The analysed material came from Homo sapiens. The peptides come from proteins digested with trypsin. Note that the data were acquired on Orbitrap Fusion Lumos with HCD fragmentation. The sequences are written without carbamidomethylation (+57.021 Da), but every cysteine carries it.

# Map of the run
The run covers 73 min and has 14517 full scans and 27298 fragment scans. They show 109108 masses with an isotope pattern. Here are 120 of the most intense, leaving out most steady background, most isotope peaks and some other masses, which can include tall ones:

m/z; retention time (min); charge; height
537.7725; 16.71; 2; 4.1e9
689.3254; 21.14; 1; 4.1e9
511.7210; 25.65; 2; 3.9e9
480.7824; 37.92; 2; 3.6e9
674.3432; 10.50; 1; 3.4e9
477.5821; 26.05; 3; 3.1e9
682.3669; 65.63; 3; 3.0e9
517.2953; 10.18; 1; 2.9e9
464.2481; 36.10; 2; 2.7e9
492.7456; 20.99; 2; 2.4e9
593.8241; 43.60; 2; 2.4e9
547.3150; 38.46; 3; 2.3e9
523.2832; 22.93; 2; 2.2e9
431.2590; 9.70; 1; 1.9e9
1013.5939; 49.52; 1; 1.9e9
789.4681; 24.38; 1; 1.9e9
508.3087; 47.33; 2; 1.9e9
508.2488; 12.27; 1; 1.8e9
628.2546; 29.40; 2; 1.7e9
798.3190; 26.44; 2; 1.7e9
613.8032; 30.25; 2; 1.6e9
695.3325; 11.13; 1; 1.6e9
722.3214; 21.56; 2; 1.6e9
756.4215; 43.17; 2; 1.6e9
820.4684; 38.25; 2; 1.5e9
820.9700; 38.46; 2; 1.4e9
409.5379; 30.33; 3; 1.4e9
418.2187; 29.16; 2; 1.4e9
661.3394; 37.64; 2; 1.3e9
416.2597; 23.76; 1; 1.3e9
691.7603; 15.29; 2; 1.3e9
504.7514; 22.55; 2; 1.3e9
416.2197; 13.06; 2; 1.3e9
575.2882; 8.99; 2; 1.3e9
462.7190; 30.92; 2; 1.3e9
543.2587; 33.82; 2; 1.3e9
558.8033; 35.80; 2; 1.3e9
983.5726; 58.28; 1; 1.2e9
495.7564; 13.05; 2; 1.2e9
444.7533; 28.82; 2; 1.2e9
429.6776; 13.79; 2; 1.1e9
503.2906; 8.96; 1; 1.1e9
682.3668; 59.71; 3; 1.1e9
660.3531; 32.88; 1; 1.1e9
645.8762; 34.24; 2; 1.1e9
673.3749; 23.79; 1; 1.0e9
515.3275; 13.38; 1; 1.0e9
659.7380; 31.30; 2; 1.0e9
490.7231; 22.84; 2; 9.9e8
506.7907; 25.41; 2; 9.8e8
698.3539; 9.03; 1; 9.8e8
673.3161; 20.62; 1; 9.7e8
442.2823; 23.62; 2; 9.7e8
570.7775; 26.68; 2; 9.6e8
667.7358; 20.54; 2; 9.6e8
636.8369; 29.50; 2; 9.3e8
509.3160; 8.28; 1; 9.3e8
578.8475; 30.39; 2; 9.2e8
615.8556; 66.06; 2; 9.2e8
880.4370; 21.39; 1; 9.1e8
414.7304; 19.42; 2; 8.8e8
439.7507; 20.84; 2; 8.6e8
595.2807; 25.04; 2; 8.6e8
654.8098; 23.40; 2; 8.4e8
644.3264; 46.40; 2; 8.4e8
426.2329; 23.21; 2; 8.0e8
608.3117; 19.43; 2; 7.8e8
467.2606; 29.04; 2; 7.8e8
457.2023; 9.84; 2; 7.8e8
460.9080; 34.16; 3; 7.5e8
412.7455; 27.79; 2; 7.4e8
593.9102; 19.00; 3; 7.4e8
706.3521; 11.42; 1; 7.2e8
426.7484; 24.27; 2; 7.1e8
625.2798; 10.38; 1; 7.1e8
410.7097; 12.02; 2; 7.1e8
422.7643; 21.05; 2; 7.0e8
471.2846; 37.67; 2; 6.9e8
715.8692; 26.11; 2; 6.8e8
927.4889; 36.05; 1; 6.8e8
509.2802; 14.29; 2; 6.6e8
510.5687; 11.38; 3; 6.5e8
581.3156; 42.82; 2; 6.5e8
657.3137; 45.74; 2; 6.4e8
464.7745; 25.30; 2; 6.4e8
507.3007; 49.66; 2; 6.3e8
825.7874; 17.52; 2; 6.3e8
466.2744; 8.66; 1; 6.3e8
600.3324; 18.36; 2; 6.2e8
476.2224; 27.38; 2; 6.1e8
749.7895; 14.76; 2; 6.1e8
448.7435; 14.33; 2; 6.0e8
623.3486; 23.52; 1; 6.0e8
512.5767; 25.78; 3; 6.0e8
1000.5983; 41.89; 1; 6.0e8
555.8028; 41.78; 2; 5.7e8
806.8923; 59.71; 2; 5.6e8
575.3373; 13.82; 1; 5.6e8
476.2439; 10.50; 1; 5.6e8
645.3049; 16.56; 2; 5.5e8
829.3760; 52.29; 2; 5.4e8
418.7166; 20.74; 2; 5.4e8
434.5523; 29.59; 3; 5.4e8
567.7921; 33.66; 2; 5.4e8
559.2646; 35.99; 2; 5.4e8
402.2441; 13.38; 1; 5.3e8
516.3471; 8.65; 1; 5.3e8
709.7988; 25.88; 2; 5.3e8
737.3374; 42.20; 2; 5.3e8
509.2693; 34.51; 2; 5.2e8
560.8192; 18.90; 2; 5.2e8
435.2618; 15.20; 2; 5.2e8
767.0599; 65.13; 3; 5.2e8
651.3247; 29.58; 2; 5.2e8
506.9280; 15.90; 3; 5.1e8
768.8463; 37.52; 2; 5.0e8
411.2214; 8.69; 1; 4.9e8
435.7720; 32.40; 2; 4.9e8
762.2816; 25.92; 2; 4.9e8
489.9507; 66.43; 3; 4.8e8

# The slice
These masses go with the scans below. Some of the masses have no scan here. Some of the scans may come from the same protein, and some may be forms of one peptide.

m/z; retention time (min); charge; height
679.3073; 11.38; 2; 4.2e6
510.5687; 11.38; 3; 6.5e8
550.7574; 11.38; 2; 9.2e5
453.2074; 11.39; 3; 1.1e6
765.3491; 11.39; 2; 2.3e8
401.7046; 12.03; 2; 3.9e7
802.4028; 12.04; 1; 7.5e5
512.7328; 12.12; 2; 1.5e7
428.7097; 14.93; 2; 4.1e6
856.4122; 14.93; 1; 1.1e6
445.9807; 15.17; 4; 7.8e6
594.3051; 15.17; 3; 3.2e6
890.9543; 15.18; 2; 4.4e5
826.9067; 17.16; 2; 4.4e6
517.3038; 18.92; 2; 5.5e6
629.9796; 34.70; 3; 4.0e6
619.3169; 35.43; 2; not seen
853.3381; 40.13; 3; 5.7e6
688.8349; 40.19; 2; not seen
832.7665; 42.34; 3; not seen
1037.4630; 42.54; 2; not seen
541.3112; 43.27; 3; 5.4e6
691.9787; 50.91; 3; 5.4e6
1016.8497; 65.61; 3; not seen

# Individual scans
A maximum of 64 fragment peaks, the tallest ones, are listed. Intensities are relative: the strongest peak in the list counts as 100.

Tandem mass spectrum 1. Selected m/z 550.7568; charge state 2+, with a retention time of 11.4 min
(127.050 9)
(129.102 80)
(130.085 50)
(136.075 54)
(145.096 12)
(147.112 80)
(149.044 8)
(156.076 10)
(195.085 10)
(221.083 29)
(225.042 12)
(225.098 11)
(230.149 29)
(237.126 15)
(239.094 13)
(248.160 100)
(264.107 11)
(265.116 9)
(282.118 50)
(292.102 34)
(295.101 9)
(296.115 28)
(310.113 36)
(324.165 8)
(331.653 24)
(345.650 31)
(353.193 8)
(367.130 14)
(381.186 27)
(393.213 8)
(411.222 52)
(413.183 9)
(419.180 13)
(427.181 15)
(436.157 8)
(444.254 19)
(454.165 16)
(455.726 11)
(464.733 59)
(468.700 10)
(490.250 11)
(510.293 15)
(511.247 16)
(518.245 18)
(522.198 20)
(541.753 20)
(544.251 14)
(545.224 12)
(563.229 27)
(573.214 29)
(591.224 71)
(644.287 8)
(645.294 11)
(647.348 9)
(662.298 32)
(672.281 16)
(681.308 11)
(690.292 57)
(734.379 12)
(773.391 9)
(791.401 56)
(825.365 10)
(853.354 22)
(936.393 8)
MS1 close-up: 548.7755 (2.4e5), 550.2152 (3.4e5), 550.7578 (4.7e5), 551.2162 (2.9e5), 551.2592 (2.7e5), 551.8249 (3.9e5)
Candidates, best first:
- GDHGSHVYTK [almost certain, 99%]
Source protein: Alpha-2-macroglobulin (A2M, P01023)
Assigned peaks: 147.11 y1 +K, 248.16 y2 +T, 411.22 y3 +Y, 510.29 y4 +V, 647.35 y5 +H, 734.38 y6 +S, 791.40 y7 +G, 464.73 y8^2 +H, 310.11 b3 +GDH, 367.13 b4 +G, 454.17 b5 +S, 591.22 b6 +H, 296.12 b6^2, 690.29 b7 +V, 345.65 b7^2, 853.35 b8 +Y, 427.18 b8^2, 129.10 y1-H2O, 130.09 y1-NH3, 230.15 y2-H2O, 393.21 y3-H2O, 773.39 y7-H2O, 455.73 y8-H2O^2, 292.10 b3-H2O, 436.16 b5-H2O, 573.21 b6-H2O, 672.28 b7-H2O, 936.39 b9-H2O, 468.70 b9-H2O^2, 282.12 a3, 563.23 a6, 662.30 a7, 825.37 a8, 541.75 parent-H2O^2, 225.10 internal SH, 265.12 internal YT, 324.17 internal SHV, 381.19 internal GSHV, 419.18 internal HGSH, 136.08 immonium Y

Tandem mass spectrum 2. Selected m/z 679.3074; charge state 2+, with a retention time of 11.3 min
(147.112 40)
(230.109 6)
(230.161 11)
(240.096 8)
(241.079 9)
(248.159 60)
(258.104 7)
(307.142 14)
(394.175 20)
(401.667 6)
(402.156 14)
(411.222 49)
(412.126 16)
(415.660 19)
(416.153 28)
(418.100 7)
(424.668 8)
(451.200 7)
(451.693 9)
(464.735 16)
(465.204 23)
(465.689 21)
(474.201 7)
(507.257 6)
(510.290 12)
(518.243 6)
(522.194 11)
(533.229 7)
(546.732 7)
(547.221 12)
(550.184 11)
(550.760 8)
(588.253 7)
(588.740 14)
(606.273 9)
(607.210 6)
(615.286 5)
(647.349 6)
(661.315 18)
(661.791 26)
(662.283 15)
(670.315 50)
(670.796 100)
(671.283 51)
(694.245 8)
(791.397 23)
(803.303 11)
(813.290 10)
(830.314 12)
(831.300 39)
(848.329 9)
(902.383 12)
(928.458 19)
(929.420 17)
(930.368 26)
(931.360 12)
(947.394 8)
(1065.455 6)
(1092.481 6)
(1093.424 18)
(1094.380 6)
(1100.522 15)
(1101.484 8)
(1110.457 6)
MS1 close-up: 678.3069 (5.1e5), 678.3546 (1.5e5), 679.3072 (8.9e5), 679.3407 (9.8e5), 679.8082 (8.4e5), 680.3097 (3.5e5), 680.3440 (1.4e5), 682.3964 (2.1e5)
Against scan 1, this peptide measures about 257.10 Da heavier. The two peak together, so the shorter may have broken off the longer in the ion source. The peaks in common include that scan's y1, y2, y3, y4, y5, y7 and y8^2. Moved by the same mass, divided by the ion's charge: that scan's b6 to 848.33 (b8 here), b6^2 to 424.67 (b8^2 here), b7 to 947.39 (b9 here), b7^2 to 474.20 (b9^2 here), b8 to 1110.46 (b10 here).
Candidates, best first:
- QEGDHGSHVYTK [almost certain, 99%]
Source protein: Alpha-2-macroglobulin (A2M, P01023)
Assigned peaks: 147.11 y1 +K, 248.16 y2 +T, 411.22 y3 +Y, 510.29 y4 +V, 647.35 y5 +H, 791.40 y7 +GS, 928.46 y8 +H, 464.74 y8^2, 1100.52 y10 +GD, 550.76 y10^2, 615.29 y11^2 +E, 258.10 b2 +QE, 848.33 b8, 424.67 b8^2, 947.39 b9 +V, 474.20 b9^2, 1110.46 b10 +Y, 606.27 y11-H2O^2, 240.10 b2-H2O, 241.08 b2-NH3, 550.18 b5-NH3, 607.21 b6-NH3, 694.25 b7-NH3, 830.31 b8-H2O, 831.30 b8-NH3, 415.66 b8-H2O^2, 416.15 b8-NH3^2, 930.37 b9-NH3, 465.69 b9-NH3^2, 1093.42 b10-NH3, 546.73 b10-H2O^2, 547.22 b10-NH3^2, 230.11 a2, 670.80 parent-NH3^2

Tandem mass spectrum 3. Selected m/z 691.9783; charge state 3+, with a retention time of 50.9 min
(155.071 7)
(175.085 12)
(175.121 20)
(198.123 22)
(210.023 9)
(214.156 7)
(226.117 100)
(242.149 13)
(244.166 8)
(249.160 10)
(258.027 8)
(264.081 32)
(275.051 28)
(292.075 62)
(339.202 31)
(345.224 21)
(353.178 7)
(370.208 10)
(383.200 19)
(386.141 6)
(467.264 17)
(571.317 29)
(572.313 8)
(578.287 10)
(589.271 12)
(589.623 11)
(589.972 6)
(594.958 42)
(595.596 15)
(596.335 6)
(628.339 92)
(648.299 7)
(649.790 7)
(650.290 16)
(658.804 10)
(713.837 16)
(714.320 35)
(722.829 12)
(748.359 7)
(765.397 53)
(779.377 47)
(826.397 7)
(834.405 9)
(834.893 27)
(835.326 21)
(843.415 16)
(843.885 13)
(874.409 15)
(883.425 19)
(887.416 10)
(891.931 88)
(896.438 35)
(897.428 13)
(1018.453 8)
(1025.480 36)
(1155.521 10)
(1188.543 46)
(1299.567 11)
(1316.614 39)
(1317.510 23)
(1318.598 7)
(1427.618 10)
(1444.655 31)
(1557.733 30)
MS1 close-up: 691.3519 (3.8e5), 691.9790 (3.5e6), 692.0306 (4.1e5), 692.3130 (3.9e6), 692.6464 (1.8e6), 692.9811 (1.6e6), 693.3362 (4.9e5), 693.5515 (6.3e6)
Candidates, best first:
- MCPQLQQYEMHGPEGLR [almost certain, 99%]
Source protein: Alpha-2-macroglobulin (A2M, P01023)
Assigned peaks: 175.12 y1 +R, 345.22 y3 +GL, 571.32 y5 +PE, 628.34 y6 +G, 765.40 y7 +H, 383.20 y7^2, 896.44 y8 +M, 1025.48 y9 +E, 1188.54 y10 +Y, 1316.61 y11 +Q, 658.80 y11^2, 1444.66 y12 +Q, 722.83 y12^2, 1557.73 y13 +L, 779.38 y13^2, 843.42 y14^2 +Q, 891.93 y15^2 +P, 594.96 y15^3, 648.30 y16^3 +C, 292.08 b2 +MC, 748.36 y7-NH3, 1299.57 y11-NH3, 649.79 y11-H2O^2, 650.29 y11-NH3^2, 1427.62 y12-NH3, 713.84 y12-H2O^2, 714.32 y12-NH3^2, 834.41 y14-H2O^2, 834.89 y14-NH3^2, 883.43 y15-NH3^2, 264.08 a2, 198.12 internal PQ-CO, 214.16 internal QL-CO, 226.12 internal PQ, 242.15 internal QL, 339.20 internal PQL, 370.21 internal QLQ

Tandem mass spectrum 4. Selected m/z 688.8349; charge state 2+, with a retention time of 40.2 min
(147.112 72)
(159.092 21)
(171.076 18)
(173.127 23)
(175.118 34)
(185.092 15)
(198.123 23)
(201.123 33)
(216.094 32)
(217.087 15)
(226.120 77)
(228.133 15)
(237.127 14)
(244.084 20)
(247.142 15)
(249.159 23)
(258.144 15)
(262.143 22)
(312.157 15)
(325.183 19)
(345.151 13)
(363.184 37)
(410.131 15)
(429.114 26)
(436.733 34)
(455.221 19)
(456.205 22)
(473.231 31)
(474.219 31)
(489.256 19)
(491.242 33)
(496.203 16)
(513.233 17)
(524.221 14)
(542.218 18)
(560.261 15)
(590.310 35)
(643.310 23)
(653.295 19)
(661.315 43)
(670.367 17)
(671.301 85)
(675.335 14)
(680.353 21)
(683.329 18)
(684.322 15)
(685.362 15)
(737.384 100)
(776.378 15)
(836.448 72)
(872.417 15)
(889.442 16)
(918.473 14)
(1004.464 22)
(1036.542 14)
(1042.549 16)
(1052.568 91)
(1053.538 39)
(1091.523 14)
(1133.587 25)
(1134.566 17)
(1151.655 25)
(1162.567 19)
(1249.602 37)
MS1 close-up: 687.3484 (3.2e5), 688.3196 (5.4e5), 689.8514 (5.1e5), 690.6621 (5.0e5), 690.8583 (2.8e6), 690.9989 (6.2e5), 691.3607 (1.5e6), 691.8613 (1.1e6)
Candidates, best first:
- NED(-18.01)SLVFVQTDK [about even, 60%]
- NEDS(-18.01)LVFVQTDK [less likely, 25%]
- NE(-18.01)DSLVFVQTDK [less likely, 5%]
Source protein: Alpha-2-macroglobulin (A2M, P01023)
Assigned peaks under the best match: 147.11 y1 +K, 262.14 y2 +D, 363.18 y3 +T, 491.24 y4 +Q, 590.31 y5 +V, 737.38 y6 +F, 836.45 y7 +V, 1133.59 y10 +D(-18.01)SL, 473.23 y4-H2O, 474.22 y4-NH3, 410.13 b4-H2O, 216.09 a2

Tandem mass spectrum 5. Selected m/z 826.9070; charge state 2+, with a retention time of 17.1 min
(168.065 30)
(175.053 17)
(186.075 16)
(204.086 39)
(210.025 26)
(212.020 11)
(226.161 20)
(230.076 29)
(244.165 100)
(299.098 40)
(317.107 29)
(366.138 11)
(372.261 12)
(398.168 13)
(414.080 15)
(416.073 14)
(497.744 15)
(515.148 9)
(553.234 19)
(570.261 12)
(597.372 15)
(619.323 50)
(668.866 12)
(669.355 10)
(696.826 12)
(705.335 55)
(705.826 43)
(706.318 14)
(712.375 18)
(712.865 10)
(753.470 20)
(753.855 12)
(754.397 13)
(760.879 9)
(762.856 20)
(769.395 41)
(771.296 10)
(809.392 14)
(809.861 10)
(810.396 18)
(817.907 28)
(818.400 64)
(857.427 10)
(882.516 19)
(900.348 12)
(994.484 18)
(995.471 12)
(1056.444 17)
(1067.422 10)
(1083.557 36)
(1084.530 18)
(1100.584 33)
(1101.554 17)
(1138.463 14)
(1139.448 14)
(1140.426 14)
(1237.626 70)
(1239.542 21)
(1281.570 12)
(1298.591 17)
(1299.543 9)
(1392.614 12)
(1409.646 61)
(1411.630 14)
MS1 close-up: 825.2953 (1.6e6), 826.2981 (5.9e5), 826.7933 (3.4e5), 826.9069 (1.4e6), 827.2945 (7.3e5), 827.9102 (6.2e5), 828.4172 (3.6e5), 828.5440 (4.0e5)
Candidates, best first:
- DNSVHW(+31.99)ERPQKPK [highly likely, 90%]
Source protein: Alpha-2-macroglobulin (A2M, P01023)
Assigned peaks: 244.17 y2 +PK, 372.26 y3 +K, 597.37 y5 +PQ, 753.47 y6 +R, 882.52 y7 +E, 1100.58 y8 +W(+31.99), 1237.63 y9 +H, 619.32 y9^2, 668.87 y10^2 +V, 712.38 y11^2 +S, 769.40 y12^2 +N, 230.08 b2 +DN, 317.11 b3 +S, 553.23 b5 +VH, 771.30 b6 +W(+31.99), 900.35 b7 +E, 1056.44 b8 +R, 1281.57 b10 +PQ, 1409.65 b11 +K, 705.34 b11^2, 753.86 b12^2 +P, 1083.56 y8-NH3, 760.88 y12-NH3^2, 299.10 b3-H2O, 398.17 b4-H2O, 1392.61 b11-NH3, 696.83 b11-NH3^2, 817.91 parent-H2O^2, 818.40 parent-NH3^2

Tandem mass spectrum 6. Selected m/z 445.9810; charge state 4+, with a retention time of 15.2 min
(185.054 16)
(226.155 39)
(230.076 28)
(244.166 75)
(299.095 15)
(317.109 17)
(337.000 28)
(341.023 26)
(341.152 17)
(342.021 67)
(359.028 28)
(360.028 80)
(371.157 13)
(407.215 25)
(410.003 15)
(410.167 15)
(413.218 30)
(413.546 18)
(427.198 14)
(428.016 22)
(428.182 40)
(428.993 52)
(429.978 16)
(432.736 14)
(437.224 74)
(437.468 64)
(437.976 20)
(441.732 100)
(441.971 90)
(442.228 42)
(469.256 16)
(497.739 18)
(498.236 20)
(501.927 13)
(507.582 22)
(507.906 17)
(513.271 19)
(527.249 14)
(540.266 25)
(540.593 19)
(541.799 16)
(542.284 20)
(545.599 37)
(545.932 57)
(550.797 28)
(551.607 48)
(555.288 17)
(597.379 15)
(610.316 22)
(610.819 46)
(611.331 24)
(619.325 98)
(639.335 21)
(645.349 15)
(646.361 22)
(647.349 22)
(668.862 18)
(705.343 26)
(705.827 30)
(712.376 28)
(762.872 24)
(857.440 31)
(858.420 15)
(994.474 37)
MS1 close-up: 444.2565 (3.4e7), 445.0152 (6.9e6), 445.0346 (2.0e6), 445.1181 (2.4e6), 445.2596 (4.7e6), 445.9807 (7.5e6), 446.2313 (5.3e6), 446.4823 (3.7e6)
Relative to scan 5, the neutral mass is about 128.10 Da heavier. Shared peaks include scan 5's y2, y5, y9^2, y10^2 and y11^2.
Candidates, best first:
- KDNSVHW(+31.99)ERPQKPK [highly likely, 85%]
- other [less likely, 15%]
Source protein: Alpha-2-macroglobulin (A2M, P01023)
Assigned peaks: 244.17 y2 +PK, 597.38 y5 +PQK, 550.80 y8^2 +W(+31.99)ER, 619.33 y9^2 +H, 413.22 y9^3, 668.86 y10^2 +V, 712.38 y11^2 +S, 513.27 y12^3 +N, 551.61 y13^3 +D, 705.34 b11^2, 545.60 b13^3 +KP, 226.16 y2-H2O, 541.80 y8-H2O^2, 542.28 y8-NH3^2, 610.32 y9-H2O^2, 610.82 y9-NH3^2, 341.15 b3-NH3, 427.20 b4-H2O, 428.18 b4-NH3, 527.25 b5-NH3, 441.73 parent-NH3^4, 317.11 internal DNS, 545.93 b13^3 M+1

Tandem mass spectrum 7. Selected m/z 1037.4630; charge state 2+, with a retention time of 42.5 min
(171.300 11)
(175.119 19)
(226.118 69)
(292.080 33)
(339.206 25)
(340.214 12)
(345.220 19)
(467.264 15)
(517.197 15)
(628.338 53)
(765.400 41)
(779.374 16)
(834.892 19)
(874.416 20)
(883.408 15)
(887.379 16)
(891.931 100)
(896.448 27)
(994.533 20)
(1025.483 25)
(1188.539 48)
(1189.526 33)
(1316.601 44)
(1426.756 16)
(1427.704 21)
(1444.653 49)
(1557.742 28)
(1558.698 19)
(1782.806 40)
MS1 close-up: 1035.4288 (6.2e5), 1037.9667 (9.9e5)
The same neutral mass as scan 3, in a different charge state, but 8 min earlier. Shared peaks include that scan's y8, y9, y10, y11, y12, y13, y13^2 and y15^2.
Candidates, best first:
- MCPQLQQYEMHGPEGLR [almost certain, 99%]
Source protein: Alpha-2-macroglobulin (A2M, P01023)
Assigned peaks: 175.12 y1 +R, 345.22 y3 +GL, 628.34 y6 +GPE, 765.40 y7 +H, 896.45 y8 +M, 1025.48 y9 +E, 1188.54 y10 +Y, 1316.60 y11 +Q, 1444.65 y12 +Q, 1557.74 y13 +L, 779.37 y13^2, 891.93 y15^2 +PQ, 292.08 b2 +MC, 517.20 b4 +PQ, 834.89 y14-NH3^2, 883.41 y15-NH3^2, 226.12 internal PQ

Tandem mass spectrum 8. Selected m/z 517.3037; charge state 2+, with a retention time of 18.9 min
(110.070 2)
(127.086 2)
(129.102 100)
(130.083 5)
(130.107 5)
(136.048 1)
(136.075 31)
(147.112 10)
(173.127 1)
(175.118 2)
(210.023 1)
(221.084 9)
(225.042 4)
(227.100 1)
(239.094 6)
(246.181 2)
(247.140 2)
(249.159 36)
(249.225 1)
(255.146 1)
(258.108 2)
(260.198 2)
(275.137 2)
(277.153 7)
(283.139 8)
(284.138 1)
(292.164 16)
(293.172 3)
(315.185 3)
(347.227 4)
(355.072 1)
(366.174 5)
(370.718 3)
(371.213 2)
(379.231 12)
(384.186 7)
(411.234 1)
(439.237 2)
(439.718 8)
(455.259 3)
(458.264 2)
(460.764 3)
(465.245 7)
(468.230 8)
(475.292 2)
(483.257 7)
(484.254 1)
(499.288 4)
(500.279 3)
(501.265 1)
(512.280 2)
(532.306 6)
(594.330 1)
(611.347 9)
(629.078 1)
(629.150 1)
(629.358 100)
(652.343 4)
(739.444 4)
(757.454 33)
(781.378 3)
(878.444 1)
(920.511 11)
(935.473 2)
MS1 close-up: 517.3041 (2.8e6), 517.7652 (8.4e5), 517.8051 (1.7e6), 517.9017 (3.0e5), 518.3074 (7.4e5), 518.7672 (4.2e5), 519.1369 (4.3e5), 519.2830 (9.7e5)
Candidates, best first:
- IYKPGQTVK [almost certain, 99%]
Source protein: Alpha-2-macroglobulin (A2M, P01023)
Assigned peaks: 147.11 y1 +K, 246.18 y2 +V, 347.23 y3 +T, 475.29 y4 +Q, 532.31 y5 +G, 629.36 y6 +P, 315.19 y6^2, 757.45 y7 +K, 379.23 y7^2, 920.51 y8 +Y, 460.76 y8^2, 277.15 b2 +IY, 129.10 y1-H2O, 458.26 y4-NH3, 611.35 y6-H2O, 739.44 y7-H2O, 370.72 y7-NH3^2, 249.16 a2, 283.14 internal PGQ, 292.16 internal YK, 384.19 internal PGQT, 411.23 internal KPGQ, 483.26 internal PGQTV, 136.08 immonium Y, 130.11 y1-H2O M+1

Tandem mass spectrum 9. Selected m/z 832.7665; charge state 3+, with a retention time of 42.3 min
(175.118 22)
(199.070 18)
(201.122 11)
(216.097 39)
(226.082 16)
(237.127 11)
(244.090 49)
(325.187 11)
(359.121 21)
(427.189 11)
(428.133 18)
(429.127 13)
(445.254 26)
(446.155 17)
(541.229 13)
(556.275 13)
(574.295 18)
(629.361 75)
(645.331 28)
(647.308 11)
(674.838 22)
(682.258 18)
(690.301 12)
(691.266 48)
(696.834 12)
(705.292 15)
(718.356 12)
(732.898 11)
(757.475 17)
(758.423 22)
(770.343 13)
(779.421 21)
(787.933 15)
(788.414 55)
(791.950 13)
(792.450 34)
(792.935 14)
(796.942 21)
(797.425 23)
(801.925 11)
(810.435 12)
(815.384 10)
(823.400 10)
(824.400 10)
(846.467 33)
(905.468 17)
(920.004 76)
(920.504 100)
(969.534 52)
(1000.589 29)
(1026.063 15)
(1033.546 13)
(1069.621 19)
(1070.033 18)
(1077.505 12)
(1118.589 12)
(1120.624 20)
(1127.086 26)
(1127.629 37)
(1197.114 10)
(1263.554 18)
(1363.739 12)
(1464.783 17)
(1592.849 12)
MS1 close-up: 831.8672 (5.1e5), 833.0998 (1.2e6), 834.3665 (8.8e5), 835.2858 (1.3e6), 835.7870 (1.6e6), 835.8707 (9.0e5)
Candidates, best first:
- NEDSLVFVQTDKSIYKPGQTVK [almost certain, 99%]
Source protein: Alpha-2-macroglobulin (A2M, P01023)
Assigned peaks: 629.36 y6, 920.50 y8 +YK, 1120.62 y10 +SI, 1363.74 y12 +DK, 1464.78 y13 +T, 732.90 y13^2, 1592.85 y14 +Q, 796.94 y14^2, 846.47 y15^2 +V, 920.00 y16^2 +F, 969.53 y17^2 +V, 1026.06 y18^2 +L, 1127.09 y20^2 +DS, 244.09 b2 +NE, 359.12 b3 +D, 446.16 b4 +S, 787.93 y14-H2O^2, 788.41 y14-NH3^2, 1118.59 y20-NH3^2, 226.08 b2-H2O, 428.13 b4-H2O, 429.13 b4-NH3, 541.23 b5-H2O, 216.10 a2, 201.12 internal SL

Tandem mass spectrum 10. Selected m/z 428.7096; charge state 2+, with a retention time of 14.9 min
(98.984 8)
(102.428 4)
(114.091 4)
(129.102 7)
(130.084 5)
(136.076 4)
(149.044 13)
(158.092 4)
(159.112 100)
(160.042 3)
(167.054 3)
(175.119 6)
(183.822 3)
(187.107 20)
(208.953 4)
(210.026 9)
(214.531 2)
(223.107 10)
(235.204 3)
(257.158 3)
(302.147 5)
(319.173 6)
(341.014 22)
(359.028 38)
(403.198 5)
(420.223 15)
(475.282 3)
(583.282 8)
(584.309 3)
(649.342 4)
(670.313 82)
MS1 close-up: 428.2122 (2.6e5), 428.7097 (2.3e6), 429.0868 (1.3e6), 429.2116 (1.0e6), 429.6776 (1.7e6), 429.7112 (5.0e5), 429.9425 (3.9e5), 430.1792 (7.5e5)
Candidates, best first:
- SVSYTGSR [almost certain, 99%]
Source protein: Alpha-2-macroglobulin (A2M, P01023)
Assigned peaks: 175.12 y1 +R, 319.17 y3 +GS, 420.22 y4 +T, 583.28 y5 +Y, 670.31 y6 +S, 187.11 b2 +SV, 158.09 y1-NH3, 302.15 y3-NH3, 403.20 y4-NH3, 159.11 a2, 136.08 immonium Y

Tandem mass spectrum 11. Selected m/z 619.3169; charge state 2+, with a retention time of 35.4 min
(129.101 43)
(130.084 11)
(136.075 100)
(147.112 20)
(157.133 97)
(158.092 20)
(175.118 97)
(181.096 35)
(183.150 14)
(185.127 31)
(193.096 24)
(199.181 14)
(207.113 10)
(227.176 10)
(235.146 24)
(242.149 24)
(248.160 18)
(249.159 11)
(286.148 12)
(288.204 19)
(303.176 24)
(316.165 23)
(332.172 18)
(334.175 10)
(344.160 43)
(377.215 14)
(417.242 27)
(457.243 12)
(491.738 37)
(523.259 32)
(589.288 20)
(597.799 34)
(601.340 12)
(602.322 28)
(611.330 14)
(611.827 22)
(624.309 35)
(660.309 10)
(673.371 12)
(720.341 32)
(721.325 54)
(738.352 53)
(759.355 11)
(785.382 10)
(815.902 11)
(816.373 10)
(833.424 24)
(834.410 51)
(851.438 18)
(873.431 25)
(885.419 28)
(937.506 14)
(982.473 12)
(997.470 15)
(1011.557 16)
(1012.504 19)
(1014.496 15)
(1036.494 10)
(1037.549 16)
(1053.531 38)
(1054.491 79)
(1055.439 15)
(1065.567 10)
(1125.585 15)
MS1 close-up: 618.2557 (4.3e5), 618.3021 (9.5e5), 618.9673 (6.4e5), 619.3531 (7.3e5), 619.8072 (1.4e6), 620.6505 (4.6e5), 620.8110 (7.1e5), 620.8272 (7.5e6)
Candidates, best first: none found

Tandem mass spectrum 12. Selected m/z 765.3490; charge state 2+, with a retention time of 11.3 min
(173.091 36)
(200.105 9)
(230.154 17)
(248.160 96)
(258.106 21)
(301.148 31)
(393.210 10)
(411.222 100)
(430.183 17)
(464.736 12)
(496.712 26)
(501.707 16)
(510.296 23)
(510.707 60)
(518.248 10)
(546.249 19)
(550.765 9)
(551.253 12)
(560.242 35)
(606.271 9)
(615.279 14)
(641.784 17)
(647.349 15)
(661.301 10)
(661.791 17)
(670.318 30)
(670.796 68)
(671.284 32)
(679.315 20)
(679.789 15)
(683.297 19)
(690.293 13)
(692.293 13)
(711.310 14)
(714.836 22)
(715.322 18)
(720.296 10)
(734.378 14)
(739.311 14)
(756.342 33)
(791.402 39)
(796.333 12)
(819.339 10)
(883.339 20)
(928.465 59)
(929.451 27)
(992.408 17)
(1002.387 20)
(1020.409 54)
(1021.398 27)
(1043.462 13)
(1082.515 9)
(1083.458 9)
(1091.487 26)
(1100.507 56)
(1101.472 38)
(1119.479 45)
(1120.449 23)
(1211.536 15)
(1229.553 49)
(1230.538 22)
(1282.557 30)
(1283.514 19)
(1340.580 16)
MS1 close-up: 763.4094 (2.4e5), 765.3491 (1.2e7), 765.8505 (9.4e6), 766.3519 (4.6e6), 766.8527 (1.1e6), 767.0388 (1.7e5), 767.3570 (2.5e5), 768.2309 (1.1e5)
Relative to scan 2, the neutral mass is about 172.08 Da heavier. The two peak together, so the shorter may have broken off the longer in the ion source. The peaks in common include scan 2's y4, y5, y7, y8, y8^2, y10, y10^2 and y11^2. Shifted by that mass, divided by the ion's charge: that scan's b8 to 1020.41 (b10 here), b8^2 to 510.71 (b10^2 here), b9 to 1119.48 (b11 here), b9^2 to 560.24 (b11^2 here), b10 to 1282.56 (b12 here).
Candidates, best first:
- TAQEGDHGSHVYTK [almost certain, 99%]
Source protein: Alpha-2-macroglobulin (A2M, P01023)
Assigned peaks: 248.16 y2 +TK, 411.22 y3 +Y, 510.30 y4 +V, 647.35 y5 +H, 734.38 y6 +S, 791.40 y7 +G, 928.47 y8 +H, 464.74 y8^2, 1100.51 y10 +GD, 550.77 y10^2, 1229.55 y11 +E, 615.28 y11^2, 679.32 y12^2 +Q, 714.84 y13^2 +A, 173.09 b2 +TA, 301.15 b3 +Q, 739.31 b7, 796.33 b8 +G, 883.34 b9 +S, 1020.41 b10 +H, 510.71 b10^2, 1119.48 b11 +V, 560.24 b11^2, 1282.56 b12 +Y, 641.78 b12^2, 692.29 b13^2 +T, 230.15 y2-H2O, 393.21 y3-H2O, 1082.52 y10-H2O, 1211.54 y11-H2O, 606.27 y11-H2O^2, 1340.58 y12-NH3, 670.80 y12-NH3^2, 1002.39 b10-H2O, 501.71 b10-H2O^2, 1101.47 b11-H2O, 683.30 b13-H2O^2, 1091.49 a11, 756.34 parent-H2O^2, 258.11 internal QE

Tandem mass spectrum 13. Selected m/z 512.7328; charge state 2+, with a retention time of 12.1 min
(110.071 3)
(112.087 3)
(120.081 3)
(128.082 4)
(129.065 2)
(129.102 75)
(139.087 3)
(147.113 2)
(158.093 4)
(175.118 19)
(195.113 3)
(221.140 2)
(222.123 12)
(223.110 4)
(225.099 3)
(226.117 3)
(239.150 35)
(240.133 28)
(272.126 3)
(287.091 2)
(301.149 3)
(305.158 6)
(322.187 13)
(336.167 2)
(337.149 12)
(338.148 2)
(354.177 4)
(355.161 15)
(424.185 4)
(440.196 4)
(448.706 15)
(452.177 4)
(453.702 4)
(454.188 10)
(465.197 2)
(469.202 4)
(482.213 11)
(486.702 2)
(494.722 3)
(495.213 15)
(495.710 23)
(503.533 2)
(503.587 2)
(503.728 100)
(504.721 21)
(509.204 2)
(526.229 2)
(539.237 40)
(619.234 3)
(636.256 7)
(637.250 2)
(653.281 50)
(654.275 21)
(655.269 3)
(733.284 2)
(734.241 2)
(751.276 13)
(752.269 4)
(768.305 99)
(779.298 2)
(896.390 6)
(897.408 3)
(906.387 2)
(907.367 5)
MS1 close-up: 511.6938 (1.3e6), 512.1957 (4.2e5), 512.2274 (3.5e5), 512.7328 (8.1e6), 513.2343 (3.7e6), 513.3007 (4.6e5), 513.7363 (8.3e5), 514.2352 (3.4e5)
Candidates, best first:
- QKDNGCFR [almost certain, 99%]
Source protein: Alpha-2-macroglobulin (A2M, P01023) (or a close relative)
Assigned peaks: 175.12 y1 +R, 322.19 y2 +F, 482.21 y3 +C, 539.24 y4 +G, 653.28 y5 +N, 768.31 y6 +D, 896.39 y7 +K, 448.71 y7^2, 272.13 b5^2, 158.09 y1-NH3, 305.16 y2-NH3, 465.20 y3-NH3, 636.26 y5-NH3, 751.28 y6-NH3, 440.20 y7-NH3^2, 239.15 b2-H2O, 240.13 b2-NH3, 354.18 b3-H2O, 355.16 b3-NH3, 469.20 b4-NH3, 526.23 b5-NH3, 503.73 parent-H2O^2, 112.09 immonium R-NH3, 120.08 immonium F

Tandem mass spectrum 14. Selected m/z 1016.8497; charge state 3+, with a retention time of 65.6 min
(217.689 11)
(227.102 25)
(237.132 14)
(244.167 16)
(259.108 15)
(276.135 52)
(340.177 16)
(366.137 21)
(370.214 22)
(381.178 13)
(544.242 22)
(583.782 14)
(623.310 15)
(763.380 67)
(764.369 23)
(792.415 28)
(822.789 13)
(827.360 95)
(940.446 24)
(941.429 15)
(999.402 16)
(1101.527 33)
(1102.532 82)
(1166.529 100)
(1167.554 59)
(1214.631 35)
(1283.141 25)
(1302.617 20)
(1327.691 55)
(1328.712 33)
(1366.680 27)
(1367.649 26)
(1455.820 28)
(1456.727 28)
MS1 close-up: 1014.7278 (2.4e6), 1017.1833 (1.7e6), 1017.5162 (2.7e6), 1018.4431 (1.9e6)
Candidates, best first:
- FQVDNNNRLLLQQVSLPELPGEYSM(+15.99)K [highly likely, 90%]
Source protein: Alpha-2-macroglobulin (A2M, P01023)
Assigned peaks: 381.18 y3 +SM(+15.99)K, 544.24 y4 +Y, 827.36 y7 +PGE, 940.45 y8 +L, 1166.53 y10 +PE, 583.78 y10^2, 1366.68 y12 +SL, 276.14 b2 +FQ, 1101.53 b9, 1214.63 b10 +L, 1327.69 b11 +L, 792.42 b13^2 +QQ, 259.11 b2-NH3, 227.10 internal PE

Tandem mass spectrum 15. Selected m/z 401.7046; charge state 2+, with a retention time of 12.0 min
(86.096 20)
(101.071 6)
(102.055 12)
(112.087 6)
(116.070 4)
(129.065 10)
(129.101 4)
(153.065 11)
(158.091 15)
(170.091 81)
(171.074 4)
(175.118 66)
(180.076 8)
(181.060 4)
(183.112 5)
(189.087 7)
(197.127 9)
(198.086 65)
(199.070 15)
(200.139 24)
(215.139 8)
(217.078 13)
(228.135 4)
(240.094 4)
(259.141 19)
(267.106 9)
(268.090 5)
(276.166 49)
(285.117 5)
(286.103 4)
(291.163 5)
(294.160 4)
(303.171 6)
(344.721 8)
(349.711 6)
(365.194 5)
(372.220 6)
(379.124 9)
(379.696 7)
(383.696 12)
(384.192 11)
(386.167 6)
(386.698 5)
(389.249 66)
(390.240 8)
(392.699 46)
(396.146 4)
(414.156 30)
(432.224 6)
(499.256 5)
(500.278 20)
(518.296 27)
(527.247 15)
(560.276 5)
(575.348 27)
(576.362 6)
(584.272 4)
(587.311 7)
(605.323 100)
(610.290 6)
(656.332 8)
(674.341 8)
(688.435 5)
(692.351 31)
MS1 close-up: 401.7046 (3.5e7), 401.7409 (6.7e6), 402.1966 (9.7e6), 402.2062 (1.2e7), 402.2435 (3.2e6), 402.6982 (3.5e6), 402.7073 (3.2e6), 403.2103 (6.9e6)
Candidates, best first:
- QS(-18.01)SEITR [highly likely, 85%]
- other [less likely, 15%]
Source protein: Alpha-2-macroglobulin (A2M, P01023)
Assigned peaks: 175.12 y1 +R, 276.17 y2 +T, 389.25 y3 +I, 518.30 y4 +E, 605.32 y5 +S, 303.17 y5^2, 674.34 y6 +S(-18.01), 198.09 b2 +QS(-18.01), 285.12 b3 +S, 414.16 b4 +E, 527.25 b5 +I, 158.09 y1-NH3, 259.14 y2-NH3, 372.22 y3-NH3, 500.28 y4-H2O, 587.31 y5-H2O, 294.16 y5-H2O^2, 656.33 y6-H2O, 180.08 b2-H2O, 181.06 b2-NH3, 267.11 b3-H2O, 268.09 b3-NH3, 396.15 b4-H2O, 610.29 b6-H2O, 101.07 a1, 170.09 a2, 386.17 a4, 392.70 parent-H2O^2, 197.13 internal IT-H2O, 215.14 internal IT, 286.10 internal S(-18.01)SE, 86.10 immonium L/I, 102.06 immonium E, 112.09 immonium R-NH3

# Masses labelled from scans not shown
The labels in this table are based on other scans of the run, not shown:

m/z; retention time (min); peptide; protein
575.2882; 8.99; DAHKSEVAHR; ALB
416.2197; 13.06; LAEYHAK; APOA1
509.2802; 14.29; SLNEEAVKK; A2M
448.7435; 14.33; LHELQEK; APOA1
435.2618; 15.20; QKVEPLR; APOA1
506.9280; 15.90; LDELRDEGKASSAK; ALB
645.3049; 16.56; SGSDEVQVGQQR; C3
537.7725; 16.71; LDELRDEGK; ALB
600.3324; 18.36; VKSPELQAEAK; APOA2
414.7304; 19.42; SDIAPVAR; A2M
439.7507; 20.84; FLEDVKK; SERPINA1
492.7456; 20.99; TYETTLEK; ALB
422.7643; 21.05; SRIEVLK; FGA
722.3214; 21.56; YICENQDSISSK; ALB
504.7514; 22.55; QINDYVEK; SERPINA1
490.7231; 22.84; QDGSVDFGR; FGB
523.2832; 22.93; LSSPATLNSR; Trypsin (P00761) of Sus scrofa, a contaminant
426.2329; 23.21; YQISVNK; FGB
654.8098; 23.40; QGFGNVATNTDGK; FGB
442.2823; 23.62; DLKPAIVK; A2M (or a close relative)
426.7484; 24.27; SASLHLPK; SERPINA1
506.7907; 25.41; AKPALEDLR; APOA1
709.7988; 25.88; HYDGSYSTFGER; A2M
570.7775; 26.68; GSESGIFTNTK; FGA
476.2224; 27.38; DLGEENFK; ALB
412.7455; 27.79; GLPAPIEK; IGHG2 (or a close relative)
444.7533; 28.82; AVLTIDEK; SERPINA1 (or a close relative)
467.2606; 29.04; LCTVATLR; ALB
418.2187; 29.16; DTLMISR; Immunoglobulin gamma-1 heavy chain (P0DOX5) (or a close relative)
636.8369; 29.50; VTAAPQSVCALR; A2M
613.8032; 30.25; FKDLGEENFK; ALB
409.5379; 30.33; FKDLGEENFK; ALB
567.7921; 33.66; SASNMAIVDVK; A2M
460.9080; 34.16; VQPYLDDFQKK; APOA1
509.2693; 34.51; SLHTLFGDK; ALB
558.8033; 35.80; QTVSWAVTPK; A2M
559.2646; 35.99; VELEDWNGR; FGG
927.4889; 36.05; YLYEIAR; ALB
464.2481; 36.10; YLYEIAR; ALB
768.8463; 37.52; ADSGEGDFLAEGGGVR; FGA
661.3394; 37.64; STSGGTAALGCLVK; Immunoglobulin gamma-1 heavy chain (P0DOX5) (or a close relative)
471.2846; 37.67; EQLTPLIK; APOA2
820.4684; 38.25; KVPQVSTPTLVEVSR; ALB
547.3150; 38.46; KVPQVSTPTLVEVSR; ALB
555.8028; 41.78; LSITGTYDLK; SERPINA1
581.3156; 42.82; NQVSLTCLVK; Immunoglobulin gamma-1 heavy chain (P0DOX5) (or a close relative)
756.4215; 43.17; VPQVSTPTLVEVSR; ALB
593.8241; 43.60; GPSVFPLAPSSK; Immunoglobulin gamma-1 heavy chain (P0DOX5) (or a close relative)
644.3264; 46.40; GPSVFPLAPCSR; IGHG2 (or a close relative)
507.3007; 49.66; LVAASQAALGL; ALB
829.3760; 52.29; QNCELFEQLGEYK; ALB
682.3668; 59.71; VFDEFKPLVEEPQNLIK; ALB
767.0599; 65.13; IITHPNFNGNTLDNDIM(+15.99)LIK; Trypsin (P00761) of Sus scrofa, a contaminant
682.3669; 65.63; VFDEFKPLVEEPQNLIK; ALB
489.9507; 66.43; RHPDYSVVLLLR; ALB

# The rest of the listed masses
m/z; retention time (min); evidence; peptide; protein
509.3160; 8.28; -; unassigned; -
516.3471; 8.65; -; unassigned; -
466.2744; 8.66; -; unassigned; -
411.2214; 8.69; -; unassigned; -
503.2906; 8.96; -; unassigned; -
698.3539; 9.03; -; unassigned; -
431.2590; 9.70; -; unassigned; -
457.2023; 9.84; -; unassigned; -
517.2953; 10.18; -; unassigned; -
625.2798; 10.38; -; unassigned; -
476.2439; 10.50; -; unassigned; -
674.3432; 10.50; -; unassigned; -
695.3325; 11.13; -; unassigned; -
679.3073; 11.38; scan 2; QEGDHGSHVYTK; A2M
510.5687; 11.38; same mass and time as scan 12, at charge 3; TAQEGDHGSHVYTK; A2M
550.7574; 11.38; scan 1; GDHGSHVYTK; A2M
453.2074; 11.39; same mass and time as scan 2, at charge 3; QEGDHGSHVYTK; A2M
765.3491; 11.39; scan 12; TAQEGDHGSHVYTK; A2M
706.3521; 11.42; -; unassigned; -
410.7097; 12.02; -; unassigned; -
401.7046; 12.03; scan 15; QS(-18.01)SEITR; A2M
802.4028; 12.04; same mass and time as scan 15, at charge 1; QS(-18.01)SEITR; A2M
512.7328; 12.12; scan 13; QKDNGCFR; A2M (or a close relative)
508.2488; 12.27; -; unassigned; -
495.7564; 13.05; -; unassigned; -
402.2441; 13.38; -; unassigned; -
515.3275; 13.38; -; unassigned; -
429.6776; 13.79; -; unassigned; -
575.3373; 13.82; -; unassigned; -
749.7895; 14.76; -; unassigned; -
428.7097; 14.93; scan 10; SVSYTGSR; A2M
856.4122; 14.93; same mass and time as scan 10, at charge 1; SVSYTGSR; A2M
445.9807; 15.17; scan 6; KDNSVHW(+31.99)ERPQKPK; A2M
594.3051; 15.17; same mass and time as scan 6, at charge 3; KDNSVHW(+31.99)ERPQKPK; A2M
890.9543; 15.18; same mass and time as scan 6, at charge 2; KDNSVHW(+31.99)ERPQKPK; A2M
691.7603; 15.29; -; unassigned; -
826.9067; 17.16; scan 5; DNSVHW(+31.99)ERPQKPK; A2M
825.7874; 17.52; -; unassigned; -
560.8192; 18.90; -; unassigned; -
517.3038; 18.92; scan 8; IYKPGQTVK; A2M
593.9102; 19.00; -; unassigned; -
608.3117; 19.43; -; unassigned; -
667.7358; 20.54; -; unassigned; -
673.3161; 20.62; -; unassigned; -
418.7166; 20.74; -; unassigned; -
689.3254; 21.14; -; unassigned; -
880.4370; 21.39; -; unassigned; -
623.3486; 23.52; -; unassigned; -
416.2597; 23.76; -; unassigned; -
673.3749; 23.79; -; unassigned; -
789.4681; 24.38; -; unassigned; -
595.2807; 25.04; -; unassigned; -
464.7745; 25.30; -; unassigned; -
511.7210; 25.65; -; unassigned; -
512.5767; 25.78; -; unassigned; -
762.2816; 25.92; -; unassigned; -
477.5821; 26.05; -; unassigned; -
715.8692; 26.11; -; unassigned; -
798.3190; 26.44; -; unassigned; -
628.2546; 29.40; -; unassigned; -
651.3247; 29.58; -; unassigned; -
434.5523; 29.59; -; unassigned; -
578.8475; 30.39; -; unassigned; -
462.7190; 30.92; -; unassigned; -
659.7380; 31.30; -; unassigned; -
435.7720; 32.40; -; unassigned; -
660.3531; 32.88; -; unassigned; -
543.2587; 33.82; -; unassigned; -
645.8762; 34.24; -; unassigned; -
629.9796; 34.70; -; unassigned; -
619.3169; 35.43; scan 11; unassigned; -
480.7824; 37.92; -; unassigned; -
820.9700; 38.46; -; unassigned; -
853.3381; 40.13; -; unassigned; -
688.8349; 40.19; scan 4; NED(-18.01)SLVFVQTDK (site uncertain); A2M
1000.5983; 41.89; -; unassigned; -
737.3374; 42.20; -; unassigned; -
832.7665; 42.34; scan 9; NEDSLVFVQTDKSIYKPGQTVK; A2M
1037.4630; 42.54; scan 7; MCPQLQQYEMHGPEGLR; A2M
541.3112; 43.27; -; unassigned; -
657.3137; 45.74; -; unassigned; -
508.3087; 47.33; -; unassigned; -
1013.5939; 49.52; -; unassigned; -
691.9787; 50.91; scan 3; MCPQLQQYEMHGPEGLR; A2M
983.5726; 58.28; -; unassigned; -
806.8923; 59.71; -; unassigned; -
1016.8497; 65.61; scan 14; FQVDNNNRLLLQQVSLPELPGEYSM(+15.99)K; A2M
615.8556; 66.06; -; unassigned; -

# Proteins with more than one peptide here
- Scans 1, 2, 3, 4, 5, 6, 7, 8, 9, 10, 12, 13, 14 and 15: 13 peptides of Alpha-2-macroglobulin (A2M, P01023). These scans cover residues 124-145, 339-345, 688-704, 1074-1081, 1134-1147, 1177-1190, 1290-1315 and 1366-1373 of its 1474 residues. 1 of the peptides could also come from a close relative.